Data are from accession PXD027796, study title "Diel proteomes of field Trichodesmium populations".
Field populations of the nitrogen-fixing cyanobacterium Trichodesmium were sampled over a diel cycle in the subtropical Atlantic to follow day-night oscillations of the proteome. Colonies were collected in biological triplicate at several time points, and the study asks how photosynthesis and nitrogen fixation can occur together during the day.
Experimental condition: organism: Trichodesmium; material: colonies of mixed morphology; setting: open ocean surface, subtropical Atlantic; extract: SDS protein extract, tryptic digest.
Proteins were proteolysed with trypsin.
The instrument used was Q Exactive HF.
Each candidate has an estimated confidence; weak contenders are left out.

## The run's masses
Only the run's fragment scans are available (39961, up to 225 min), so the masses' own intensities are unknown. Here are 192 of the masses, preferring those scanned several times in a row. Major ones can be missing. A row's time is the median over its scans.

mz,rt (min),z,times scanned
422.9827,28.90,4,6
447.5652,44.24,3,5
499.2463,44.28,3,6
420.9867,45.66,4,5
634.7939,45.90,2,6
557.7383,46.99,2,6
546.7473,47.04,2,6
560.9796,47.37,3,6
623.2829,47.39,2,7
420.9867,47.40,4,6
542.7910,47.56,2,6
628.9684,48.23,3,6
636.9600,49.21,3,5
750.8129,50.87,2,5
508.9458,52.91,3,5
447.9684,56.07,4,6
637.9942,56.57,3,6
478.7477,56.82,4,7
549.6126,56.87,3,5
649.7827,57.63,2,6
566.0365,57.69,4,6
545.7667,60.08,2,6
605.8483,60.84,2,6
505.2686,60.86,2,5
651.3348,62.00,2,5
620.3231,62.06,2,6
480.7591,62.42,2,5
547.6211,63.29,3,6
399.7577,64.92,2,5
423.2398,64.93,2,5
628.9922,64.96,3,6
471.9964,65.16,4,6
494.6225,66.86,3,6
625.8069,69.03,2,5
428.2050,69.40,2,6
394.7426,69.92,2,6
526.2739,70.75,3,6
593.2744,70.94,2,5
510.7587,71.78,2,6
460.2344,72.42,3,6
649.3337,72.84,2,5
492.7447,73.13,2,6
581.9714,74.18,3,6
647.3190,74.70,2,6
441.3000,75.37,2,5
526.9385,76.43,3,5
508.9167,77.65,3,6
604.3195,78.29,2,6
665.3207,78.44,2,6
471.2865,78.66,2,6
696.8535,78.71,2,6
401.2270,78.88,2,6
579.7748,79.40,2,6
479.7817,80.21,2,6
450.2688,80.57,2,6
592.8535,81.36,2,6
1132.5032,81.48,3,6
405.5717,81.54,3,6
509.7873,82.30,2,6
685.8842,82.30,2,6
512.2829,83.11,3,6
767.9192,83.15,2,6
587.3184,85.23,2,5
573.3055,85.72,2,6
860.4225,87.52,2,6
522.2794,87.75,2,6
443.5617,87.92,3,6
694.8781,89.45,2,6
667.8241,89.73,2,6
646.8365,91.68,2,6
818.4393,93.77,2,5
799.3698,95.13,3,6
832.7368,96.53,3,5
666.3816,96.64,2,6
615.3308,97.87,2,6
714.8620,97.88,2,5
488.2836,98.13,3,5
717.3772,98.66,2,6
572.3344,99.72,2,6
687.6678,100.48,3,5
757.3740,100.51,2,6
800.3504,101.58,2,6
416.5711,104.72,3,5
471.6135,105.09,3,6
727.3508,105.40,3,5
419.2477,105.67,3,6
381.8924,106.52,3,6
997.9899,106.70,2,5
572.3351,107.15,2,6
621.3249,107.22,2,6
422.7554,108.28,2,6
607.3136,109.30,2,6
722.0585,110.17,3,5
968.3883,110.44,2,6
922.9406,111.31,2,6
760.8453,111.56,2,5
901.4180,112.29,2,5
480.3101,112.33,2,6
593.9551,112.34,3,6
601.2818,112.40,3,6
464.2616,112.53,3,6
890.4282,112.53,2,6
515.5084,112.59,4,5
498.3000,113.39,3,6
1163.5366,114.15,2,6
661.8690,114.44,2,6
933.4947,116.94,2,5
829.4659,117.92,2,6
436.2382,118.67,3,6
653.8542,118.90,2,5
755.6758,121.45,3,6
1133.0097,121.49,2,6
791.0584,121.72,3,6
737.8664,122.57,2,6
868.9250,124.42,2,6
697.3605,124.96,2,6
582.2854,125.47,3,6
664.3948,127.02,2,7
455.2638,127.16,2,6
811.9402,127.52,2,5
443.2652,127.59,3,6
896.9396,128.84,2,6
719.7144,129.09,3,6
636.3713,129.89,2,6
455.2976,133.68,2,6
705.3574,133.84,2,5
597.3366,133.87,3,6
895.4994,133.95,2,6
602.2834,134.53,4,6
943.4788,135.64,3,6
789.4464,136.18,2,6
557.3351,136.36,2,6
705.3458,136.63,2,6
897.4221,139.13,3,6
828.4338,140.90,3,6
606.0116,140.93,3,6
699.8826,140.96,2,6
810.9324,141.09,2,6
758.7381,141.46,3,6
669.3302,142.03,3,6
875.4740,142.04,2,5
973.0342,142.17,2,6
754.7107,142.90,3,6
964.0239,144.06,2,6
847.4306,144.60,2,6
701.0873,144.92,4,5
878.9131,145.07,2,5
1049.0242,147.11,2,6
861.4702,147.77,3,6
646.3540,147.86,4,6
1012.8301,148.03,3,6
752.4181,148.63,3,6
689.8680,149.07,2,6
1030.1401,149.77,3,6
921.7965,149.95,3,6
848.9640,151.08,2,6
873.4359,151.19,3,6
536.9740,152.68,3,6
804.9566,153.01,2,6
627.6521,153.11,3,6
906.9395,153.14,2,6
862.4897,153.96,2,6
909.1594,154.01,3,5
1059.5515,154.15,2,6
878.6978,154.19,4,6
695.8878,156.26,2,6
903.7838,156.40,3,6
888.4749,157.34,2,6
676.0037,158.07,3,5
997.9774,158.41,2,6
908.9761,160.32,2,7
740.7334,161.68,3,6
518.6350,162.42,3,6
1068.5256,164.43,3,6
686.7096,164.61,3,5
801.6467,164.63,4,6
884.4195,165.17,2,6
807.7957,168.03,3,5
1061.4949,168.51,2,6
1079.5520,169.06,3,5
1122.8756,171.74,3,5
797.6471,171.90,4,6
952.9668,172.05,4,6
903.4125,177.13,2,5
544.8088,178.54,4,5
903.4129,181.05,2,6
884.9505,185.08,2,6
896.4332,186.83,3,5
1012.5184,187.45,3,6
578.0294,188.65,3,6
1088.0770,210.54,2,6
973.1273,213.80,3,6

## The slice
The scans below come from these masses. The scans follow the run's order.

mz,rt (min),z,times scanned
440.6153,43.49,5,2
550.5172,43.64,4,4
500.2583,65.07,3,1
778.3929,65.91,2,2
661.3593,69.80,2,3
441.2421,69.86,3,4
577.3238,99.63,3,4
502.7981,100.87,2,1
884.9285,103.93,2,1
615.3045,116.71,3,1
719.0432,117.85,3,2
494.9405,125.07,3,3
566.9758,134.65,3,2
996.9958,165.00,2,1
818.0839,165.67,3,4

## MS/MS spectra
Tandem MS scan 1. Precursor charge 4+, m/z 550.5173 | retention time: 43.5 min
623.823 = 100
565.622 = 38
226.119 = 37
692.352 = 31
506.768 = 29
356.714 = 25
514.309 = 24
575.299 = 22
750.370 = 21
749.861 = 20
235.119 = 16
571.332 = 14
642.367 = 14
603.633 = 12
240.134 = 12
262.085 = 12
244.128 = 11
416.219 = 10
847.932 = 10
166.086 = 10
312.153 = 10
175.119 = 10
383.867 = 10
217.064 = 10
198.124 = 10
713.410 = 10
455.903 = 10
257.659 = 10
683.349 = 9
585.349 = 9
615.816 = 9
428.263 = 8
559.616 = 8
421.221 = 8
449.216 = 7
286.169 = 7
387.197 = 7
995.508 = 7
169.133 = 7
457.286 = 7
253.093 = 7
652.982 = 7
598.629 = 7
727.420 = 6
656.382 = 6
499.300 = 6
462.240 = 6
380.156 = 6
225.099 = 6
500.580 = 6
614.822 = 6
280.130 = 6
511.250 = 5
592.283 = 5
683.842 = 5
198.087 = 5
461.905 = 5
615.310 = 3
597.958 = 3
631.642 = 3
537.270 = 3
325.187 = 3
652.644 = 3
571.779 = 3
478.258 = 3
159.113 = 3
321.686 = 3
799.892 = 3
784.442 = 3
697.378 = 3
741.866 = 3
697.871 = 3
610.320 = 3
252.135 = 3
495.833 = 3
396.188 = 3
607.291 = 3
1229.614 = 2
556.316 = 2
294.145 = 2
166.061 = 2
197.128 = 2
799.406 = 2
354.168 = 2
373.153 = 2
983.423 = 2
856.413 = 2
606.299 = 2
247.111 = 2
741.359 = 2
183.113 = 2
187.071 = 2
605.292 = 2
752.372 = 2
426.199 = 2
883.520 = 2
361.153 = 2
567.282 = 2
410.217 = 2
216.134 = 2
What each peak is: 175.119 y(1)+, 428.263 y(4)+, 499.300 y(5)+, 356.714 y(7)++, 478.258 y(10)++, 506.768 y(11)++, 575.299 y(12)++, 383.867 y(12)+++, 623.823 y(13)++, 416.219 y(13)+++, 692.352 y(14)++, 461.905 y(14)+++, 749.861 y(15)++, 799.406 y(16)++, 847.932 y(17)++, 565.622 y(17)+++, 603.633 y(18)+++, 652.644 y(19)+++, 244.128 b(3)+, 995.508 y(11)-NH3+, 1229.614 y(13)-NH3+, 614.822 y(13)-H2O++, 615.310 y(13)-NH3++, 683.349 y(14)-H2O++, 683.842 y(14)-NH3++, 741.359 y(15)-NH3++, 226.119 b(3)-H2O+, 373.153 b(4)-H2O+, 216.134 a(3)+, 169.133 internal-PV-CO, 187.071 internal-GE, 197.128 internal-PV, 225.099 internal-DH-CO, 235.119 internal-HP, 247.111 internal-VM(ox), 253.093 internal-DH, 262.085 internal-M(ox)N, 312.153 internal-PVD, 325.187 internal-APVG, 361.153 internal-VM(ox)N, 426.199 internal-NPVD, 449.216 internal-PVDH, 462.240 y(14)+++ isotope, 652.982 y(19)+++ isotope, 741.866 y(15)-NH3++ isotope
First choice: GSVM(ox)NPVDHPHGGGEGRAPVGR
Assignment confidence: 0.99
Lower-ranked matches: n/a

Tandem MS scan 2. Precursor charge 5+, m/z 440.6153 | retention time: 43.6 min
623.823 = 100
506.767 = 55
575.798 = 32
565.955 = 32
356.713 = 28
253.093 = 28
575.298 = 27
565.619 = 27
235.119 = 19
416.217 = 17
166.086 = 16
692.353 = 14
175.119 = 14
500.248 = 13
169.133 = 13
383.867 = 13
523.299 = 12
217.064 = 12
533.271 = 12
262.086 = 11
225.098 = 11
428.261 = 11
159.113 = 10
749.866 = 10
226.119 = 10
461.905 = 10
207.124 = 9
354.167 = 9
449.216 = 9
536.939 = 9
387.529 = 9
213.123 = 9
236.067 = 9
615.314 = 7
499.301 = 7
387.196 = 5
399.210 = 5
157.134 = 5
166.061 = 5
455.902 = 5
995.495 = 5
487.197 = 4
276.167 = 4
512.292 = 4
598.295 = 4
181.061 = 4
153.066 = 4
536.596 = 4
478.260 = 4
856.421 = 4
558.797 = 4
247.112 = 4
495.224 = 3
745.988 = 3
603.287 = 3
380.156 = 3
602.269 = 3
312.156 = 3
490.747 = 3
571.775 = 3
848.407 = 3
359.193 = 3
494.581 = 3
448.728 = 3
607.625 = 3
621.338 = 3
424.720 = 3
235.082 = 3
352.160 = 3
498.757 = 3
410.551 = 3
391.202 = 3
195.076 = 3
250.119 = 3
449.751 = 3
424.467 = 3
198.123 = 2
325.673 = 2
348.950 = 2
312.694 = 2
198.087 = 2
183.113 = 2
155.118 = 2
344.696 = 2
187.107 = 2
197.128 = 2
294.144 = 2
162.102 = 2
Same neutral mass as scan 1, in a different charge state and at about the same time. Shared peaks include that scan's y(12)++, y(12)+++, y(13)++, y(13)+++, y(14)++, y(14)+++, y(15)++ and y(17)+++.
What each peak is: 175.119 y(1)+, 428.261 y(4)+, 499.301 y(5)+, 356.713 y(7)++, 449.751 y(9)++, 478.260 y(10)++, 506.767 y(11)++, 575.298 y(12)++, 383.867 y(12)+++, 623.823 y(13)++, 416.217 y(13)+++, 692.353 y(14)++, 461.905 y(14)+++, 749.866 y(15)++, 500.248 y(15)+++, 533.271 y(16)+++, 565.619 y(17)+++, 995.495 y(11)-NH3+, 615.314 y(13)-NH3++, 226.119 b(3)-H2O+, 487.197 b(5)-H2O+, 159.113 internal-SV-CO, 169.133 internal-PV-CO, 187.107 internal-SV, 197.128 internal-PV, 207.124 internal-HP-CO, 225.098 internal-DH-CO, 235.119 internal-HP, 247.112 internal-VM(ox), 253.093 internal-DH, 262.086 internal-M(ox)N, 312.156 internal-PVD, 352.160 internal-VDH, 449.216 internal-PVDH, 565.955 y(17)+++ isotope, 575.798 y(12)++ isotope
First choice: GSVM(ox)NPVDHPHGGGEGRAPVGR
Assignment confidence: 0.99
Lower-ranked matches: n/a

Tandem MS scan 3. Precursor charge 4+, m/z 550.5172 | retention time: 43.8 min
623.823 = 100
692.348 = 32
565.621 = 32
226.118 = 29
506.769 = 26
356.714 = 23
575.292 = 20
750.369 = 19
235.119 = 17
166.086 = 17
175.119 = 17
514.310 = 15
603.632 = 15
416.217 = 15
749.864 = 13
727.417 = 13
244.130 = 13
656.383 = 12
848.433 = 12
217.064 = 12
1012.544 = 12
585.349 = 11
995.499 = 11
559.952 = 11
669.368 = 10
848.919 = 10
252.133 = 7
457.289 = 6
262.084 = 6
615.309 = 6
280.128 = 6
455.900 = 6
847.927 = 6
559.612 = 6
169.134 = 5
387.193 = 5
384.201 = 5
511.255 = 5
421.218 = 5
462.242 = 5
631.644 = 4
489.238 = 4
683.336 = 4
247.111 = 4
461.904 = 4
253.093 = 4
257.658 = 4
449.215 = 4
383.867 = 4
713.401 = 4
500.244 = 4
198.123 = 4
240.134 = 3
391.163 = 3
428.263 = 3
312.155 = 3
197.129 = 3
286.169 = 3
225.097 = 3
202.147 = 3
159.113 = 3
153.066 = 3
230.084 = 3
Same precursor as scan 1 and at about the same time. The peaks in common include scan 1's y(13)++, y(13)+++, y(14)++, y(14)+++, y(15)++, y(17)++, y(17)+++ and y(18)+++.
What each peak is: 175.119 y(1)+, 428.263 y(4)+, 356.714 y(7)++, 506.769 y(11)++, 575.292 y(12)++, 383.867 y(12)+++, 623.823 y(13)++, 416.217 y(13)+++, 692.348 y(14)++, 461.904 y(14)+++, 749.864 y(15)++, 500.244 y(15)+++, 847.927 y(17)++, 565.621 y(17)+++, 603.632 y(18)+++, 244.130 b(3)+, 391.163 b(4)+, 995.499 y(11)-NH3+, 615.309 y(13)-NH3++, 226.118 b(3)-H2O+, 169.134 internal-PV-CO, 197.129 internal-PV, 225.097 internal-DH-CO, 235.119 internal-HP, 247.111 internal-VM(ox), 253.093 internal-DH, 262.084 internal-M(ox)N, 312.155 internal-PVD, 449.215 internal-PVDH, 384.201 y(12)+++ isotope, 462.242 y(14)+++ isotope, 750.369 y(15)++ isotope
First choice: GSVM(ox)NPVDHPHGGGEGRAPVGR
Assignment confidence: 0.99
Lower-ranked matches: n/a

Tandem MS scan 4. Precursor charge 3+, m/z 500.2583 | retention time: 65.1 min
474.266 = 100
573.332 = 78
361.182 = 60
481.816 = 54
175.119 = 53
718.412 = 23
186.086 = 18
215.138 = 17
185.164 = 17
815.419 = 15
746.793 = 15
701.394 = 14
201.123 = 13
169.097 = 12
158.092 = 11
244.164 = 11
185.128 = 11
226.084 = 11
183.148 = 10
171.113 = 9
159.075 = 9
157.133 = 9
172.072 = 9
What each peak is: 175.119 y(1)+, 361.182 y(3)+, 474.266 y(4)+, 573.332 y(5)+, 701.394 y(7)+, 185.128 b(2)+, 158.092 y(1)-NH3+, 157.133 a(2)+, 171.113 internal-AV, 172.072 internal-NG, 186.086 internal-NA
First choice: IAENAGQNGAVIGER
Assignment confidence: 0.90
Lower-ranked matches: n/a

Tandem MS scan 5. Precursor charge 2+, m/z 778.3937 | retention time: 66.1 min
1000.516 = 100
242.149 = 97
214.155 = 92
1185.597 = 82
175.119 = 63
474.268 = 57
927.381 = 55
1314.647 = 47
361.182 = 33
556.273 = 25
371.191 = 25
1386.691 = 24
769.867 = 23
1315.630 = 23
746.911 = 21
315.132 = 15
What each peak is: 175.119 y(1)+, 361.182 y(3)+, 474.268 y(4)+, 1000.516 y(10)+, 1185.597 y(12)+, 1314.647 y(13)+, 242.149 b(2)+, 371.191 b(3)+, 556.273 b(5)+, 214.155 a(2)+, 315.132 internal-AEN
First choice: (cam)-IAENAGQNGAVIGER
Assignment confidence: 0.35
Lower-ranked matches: another sequence or form, 0.65

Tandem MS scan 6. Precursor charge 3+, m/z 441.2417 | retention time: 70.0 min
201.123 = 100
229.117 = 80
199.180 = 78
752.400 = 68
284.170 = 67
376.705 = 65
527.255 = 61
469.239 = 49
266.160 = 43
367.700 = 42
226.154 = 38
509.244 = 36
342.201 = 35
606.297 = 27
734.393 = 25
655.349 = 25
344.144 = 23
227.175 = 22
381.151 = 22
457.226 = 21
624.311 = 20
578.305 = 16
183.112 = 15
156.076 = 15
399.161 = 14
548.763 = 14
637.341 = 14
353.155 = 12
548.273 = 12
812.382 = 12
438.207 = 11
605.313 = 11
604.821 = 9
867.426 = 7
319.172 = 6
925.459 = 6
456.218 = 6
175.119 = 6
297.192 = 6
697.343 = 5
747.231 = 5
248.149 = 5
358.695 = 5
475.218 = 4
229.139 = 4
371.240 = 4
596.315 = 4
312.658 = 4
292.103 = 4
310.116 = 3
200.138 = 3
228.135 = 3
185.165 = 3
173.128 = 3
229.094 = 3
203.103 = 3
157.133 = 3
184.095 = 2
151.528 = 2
What each peak is: 284.170 y(2)+, 456.218 y(4)+, 527.255 y(5)+, 655.349 y(6)+, 752.400 y(7)+, 376.705 y(7)++, 867.426 y(8)+, 548.273 y(10)++, 227.175 b(2)+, 342.201 b(3)+, 266.160 y(2)-H2O+, 438.207 y(4)-H2O+, 509.244 y(5)-H2O+, 637.341 y(6)-H2O+, 319.172 y(6)-H2O++, 734.393 y(7)-H2O+, 367.700 y(7)-H2O++, 199.180 a(2)+, 200.138 internal-KA, 201.123 internal-LD-CO, 226.154 internal-PK, 229.117 internal-LD, 297.192 internal-PKA, 310.116 internal-GDH, 344.144 internal-DLD, 381.151 internal-AGDH, 457.226 internal-LDLD, 469.239 internal-PKAGD, 606.297 internal-PKAGDH
First choice: ILDLDPKAGDHK
Assignment confidence: 0.99
Lower-ranked matches: n/a

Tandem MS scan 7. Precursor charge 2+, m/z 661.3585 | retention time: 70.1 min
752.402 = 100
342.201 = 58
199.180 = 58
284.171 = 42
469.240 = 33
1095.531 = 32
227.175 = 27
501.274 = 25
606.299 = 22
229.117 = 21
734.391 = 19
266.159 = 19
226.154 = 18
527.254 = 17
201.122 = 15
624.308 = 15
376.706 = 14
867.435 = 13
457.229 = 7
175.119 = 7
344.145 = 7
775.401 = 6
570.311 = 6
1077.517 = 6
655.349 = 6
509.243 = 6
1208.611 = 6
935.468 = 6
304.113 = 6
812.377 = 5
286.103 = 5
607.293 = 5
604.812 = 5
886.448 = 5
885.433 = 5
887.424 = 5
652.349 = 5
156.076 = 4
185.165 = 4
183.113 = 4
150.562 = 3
Same neutral mass as scan 6, in a different charge state and at about the same time. The peaks in common include scan 6's b(2)+, b(3)+, y(2)+, y(5)+, y(6)+, y(7)+, y(7)++ and y(8)+.
What each peak is: 284.171 y(2)+, 527.254 y(5)+, 655.349 y(6)+, 752.402 y(7)+, 376.706 y(7)++, 867.435 y(8)+, 1095.531 y(10)+, 1208.611 y(11)+, 604.812 y(11)++, 227.175 b(2)+, 342.201 b(3)+, 570.311 b(5)+, 266.159 y(2)-H2O+, 509.243 y(5)-H2O+, 734.391 y(7)-H2O+, 1077.517 y(10)-H2O+, 199.180 a(2)+, 652.349 prec-H2O++, 201.122 internal-LD-CO, 226.154 internal-PK, 229.117 internal-LD, 344.145 internal-DLD, 457.229 internal-LDLD, 469.240 internal-PKAGD, 606.299 internal-PKAGDH
First choice: ILDLDPKAGDHK
Assignment confidence: 0.99
Lower-ranked matches: n/a

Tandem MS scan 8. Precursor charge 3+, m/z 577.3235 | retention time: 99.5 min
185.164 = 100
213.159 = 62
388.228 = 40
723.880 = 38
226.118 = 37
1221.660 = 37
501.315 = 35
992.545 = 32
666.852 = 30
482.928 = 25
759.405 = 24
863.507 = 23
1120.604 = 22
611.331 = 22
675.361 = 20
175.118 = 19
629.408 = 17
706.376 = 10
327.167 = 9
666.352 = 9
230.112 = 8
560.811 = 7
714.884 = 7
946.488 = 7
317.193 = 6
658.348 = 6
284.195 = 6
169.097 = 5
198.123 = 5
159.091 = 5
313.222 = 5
What each peak is: 175.118 y(1)+, 317.193 y(3)+, 388.228 y(4)+, 501.315 y(5)+, 629.408 y(6)+, 863.507 y(8)+, 992.545 y(9)+, 1120.604 y(10)+, 560.811 y(10)++, 1221.660 y(11)+, 611.331 y(11)++, 675.361 y(12)++, 723.880 y(13)++, 482.928 y(13)+++, 759.405 y(14)++, 213.159 b(2)+, 284.195 b(3)+, 666.352 y(12)-H2O++, 666.852 y(12)-NH3++, 714.884 y(13)-H2O++, 185.164 a(2)+, 169.097 internal-AP, 198.123 internal-PQ-CO, 226.118 internal-PQ, 230.112 internal-QT, 313.222 internal-KIA, 327.167 internal-PQT
First choice: VIAPQTQESFKIAAAR
Assignment confidence: 0.99
Lower-ranked matches: n/a

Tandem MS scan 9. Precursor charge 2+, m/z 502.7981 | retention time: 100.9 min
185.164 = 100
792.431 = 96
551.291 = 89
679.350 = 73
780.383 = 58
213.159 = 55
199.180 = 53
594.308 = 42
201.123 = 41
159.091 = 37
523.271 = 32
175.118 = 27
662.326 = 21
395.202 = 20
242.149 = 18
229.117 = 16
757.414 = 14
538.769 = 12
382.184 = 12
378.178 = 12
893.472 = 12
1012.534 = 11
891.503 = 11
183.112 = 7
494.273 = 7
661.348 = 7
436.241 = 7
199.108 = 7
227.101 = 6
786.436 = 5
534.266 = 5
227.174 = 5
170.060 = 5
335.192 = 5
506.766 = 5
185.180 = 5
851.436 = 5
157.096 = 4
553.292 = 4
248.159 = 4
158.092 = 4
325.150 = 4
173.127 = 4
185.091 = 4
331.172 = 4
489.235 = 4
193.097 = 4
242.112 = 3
What each peak is: 175.118 y(1)+, 395.202 y(3)+, 494.273 y(4)+, 551.291 y(5)+, 679.350 y(6)+, 792.431 y(7)+, 891.503 y(8)+, 213.159 b(2)+, 158.092 y(1)-NH3+, 378.178 y(3)-NH3+, 534.266 y(5)-NH3+, 662.326 y(6)-NH3+, 185.164 a(2)+, 157.096 internal-GV, 242.149 internal-IQ
First choice: LVIQGVGYR
Assignment confidence: 0.99
Lower-ranked matches: n/a

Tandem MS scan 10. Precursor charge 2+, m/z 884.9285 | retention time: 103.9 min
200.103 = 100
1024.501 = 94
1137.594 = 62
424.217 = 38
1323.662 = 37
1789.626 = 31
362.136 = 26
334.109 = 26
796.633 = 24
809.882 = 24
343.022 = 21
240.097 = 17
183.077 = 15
What each peak is: 424.217 y(4)+, 1024.501 y(10)+, 1137.594 y(11)+, 1323.662 y(13)+, 200.103 b(2)+, 183.077 b(2)-NH3+, 334.109 internal-M(ox)DA, 362.136 internal-VM(ox)D
First choice: AQVM(ox)DALSSQANIGGYK
Assignment confidence: 0.90
Lower-ranked matches: n/a

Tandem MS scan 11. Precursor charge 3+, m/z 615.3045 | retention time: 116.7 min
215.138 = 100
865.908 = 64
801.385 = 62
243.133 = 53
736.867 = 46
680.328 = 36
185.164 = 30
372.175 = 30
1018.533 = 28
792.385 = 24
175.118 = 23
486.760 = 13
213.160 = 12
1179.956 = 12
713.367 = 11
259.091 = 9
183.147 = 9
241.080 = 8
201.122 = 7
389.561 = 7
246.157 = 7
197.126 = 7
What each peak is: 175.118 y(1)+, 246.157 y(2)+, 486.760 y(8)++, 680.328 y(11)++, 736.867 y(12)++, 801.385 y(13)++, 865.908 y(14)++, 243.133 b(2)+, 372.175 b(3)+, 713.367 y(6)-NH3+, 792.385 y(13)-H2O++, 215.138 a(2)+, 241.080 internal-EE-H2O, 259.091 internal-EE
First choice: IEELEEEVE(me)AERQAR
Assignment confidence: 0.50
Lower-ranked matches: IEELEEEVEAER(me)QAR, 0.15; IEELEEEVEAE(me)RQAR, 0.10; another sequence or form, 0.25

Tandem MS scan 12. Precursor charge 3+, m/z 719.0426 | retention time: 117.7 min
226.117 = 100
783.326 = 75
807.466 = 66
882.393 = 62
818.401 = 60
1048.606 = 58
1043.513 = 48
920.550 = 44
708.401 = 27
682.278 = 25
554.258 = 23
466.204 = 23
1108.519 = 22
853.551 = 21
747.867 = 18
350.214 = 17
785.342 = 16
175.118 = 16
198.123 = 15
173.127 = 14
What each peak is: 175.118 y(1)+, 466.204 y(4)+, 682.278 y(6)+, 783.326 y(7)+, 882.393 y(8)+, 554.258 y(10)++, 708.401 b(7)+, 807.466 b(8)+, 920.550 b(9)+, 1048.606 b(10)+, 198.123 internal-QP-CO, 226.117 internal-QP, 350.214 internal-VLH
First choice: ASVTVLHVIQPQVTSEGM(ox)SR
Assignment confidence: 0.90
Lower-ranked matches: n/a

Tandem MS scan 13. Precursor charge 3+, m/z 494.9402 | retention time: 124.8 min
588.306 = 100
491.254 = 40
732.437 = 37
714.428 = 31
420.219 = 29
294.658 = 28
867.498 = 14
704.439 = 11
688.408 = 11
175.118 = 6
What each peak is: 175.118 y(1)+, 420.219 y(4)+, 491.254 y(5)+, 588.306 y(6)+, 294.658 y(6)++, 732.437 b(6)+, 714.428 b(6)-H2O+, 704.439 a(6)+
First choice: LRLTFTYPASTGR
Assignment confidence: 0.90
Lower-ranked matches: n/a

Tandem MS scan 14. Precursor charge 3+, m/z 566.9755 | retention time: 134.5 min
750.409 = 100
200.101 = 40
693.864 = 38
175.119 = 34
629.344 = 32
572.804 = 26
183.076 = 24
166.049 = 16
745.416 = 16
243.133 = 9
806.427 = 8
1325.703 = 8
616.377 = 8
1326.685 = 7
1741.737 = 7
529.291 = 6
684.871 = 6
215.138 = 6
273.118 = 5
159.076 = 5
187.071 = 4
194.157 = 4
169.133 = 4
What each peak is: 175.119 y(1)+, 529.291 y(8)++, 572.804 y(9)++, 629.344 y(10)++, 693.864 y(11)++, 750.409 y(12)++, 200.101 b(2)+, 273.118 y(2)-NH3+, 684.871 y(11)-H2O++, 183.076 b(2)-NH3+, 215.138 internal-LE-CO, 243.133 internal-LE
First choice: AQLELSQVR(me)QEIDR
Assignment confidence: 0.15
Lower-ranked matches: AQLELSQVRQE(me)IDR, 0.15; AQLELSQVRQEID(me)R, 0.05; another sequence or form, 0.65

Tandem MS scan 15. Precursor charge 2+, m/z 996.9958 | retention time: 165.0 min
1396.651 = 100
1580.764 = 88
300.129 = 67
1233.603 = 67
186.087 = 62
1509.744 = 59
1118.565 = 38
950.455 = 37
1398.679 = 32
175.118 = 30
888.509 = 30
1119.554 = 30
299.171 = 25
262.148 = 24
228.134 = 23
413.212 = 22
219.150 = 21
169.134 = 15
What each peak is: 175.118 y(1)+, 262.148 y(2)+, 888.509 y(8)+, 1118.565 y(10)+, 1233.603 y(11)+, 1396.651 y(12)+, 1509.744 y(13)+, 1580.764 y(14)+, 186.087 b(2)+, 300.129 b(3)+, 413.212 b(4)+, 228.134 internal-NI, 299.171 internal-ANI
First choice: NANIALYDDDGTLLLESR
Assignment confidence: 0.99
Lower-ranked matches: n/a

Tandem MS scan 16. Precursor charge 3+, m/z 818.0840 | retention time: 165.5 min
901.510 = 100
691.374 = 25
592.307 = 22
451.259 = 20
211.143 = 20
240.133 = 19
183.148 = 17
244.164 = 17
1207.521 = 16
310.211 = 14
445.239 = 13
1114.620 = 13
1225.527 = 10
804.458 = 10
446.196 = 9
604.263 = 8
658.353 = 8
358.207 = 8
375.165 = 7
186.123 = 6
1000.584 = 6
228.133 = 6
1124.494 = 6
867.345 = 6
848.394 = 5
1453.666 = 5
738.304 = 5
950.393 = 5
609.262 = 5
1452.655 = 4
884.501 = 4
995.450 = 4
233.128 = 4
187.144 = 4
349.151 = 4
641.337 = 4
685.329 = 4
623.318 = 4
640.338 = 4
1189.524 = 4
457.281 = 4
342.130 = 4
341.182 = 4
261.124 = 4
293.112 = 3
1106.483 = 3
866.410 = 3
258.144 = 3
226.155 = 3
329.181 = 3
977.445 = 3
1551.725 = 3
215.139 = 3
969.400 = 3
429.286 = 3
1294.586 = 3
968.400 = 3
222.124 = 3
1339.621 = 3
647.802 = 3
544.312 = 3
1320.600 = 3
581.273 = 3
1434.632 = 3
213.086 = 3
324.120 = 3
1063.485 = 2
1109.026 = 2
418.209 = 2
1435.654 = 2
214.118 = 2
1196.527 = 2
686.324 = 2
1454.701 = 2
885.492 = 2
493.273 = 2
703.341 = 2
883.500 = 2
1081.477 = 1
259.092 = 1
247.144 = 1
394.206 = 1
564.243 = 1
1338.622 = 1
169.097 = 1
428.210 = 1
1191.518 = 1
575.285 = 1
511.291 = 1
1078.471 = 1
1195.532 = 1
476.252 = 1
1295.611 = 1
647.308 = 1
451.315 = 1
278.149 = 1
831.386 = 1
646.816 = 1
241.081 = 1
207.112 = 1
What each peak is: no ion series assigned
First choice: unidentified

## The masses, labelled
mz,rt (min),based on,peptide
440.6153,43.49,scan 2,GSVM(ox)NPVDHPHGGGEGRAPVGR
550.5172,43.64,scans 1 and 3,GSVM(ox)NPVDHPHGGGEGRAPVGR
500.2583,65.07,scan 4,IAENAGQNGAVIGER
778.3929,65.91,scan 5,(cam)-IAENAGQNGAVIGER (only a guess)
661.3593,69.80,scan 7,ILDLDPKAGDHK
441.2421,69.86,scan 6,ILDLDPKAGDHK
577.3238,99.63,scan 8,VIAPQTQESFKIAAAR
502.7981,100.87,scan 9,LVIQGVGYR
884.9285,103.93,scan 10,AQVM(ox)DALSSQANIGGYK
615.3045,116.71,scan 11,IEELEEEVE(me)AERQAR (only a guess)
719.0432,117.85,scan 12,ASVTVLHVIQPQVTSEGM(ox)SR
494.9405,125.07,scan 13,LRLTFTYPASTGR
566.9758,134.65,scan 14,AQLELSQVR(me)QEIDR (only a guess)
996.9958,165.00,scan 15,NANIALYDDDGTLLLESR
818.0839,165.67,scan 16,not assigned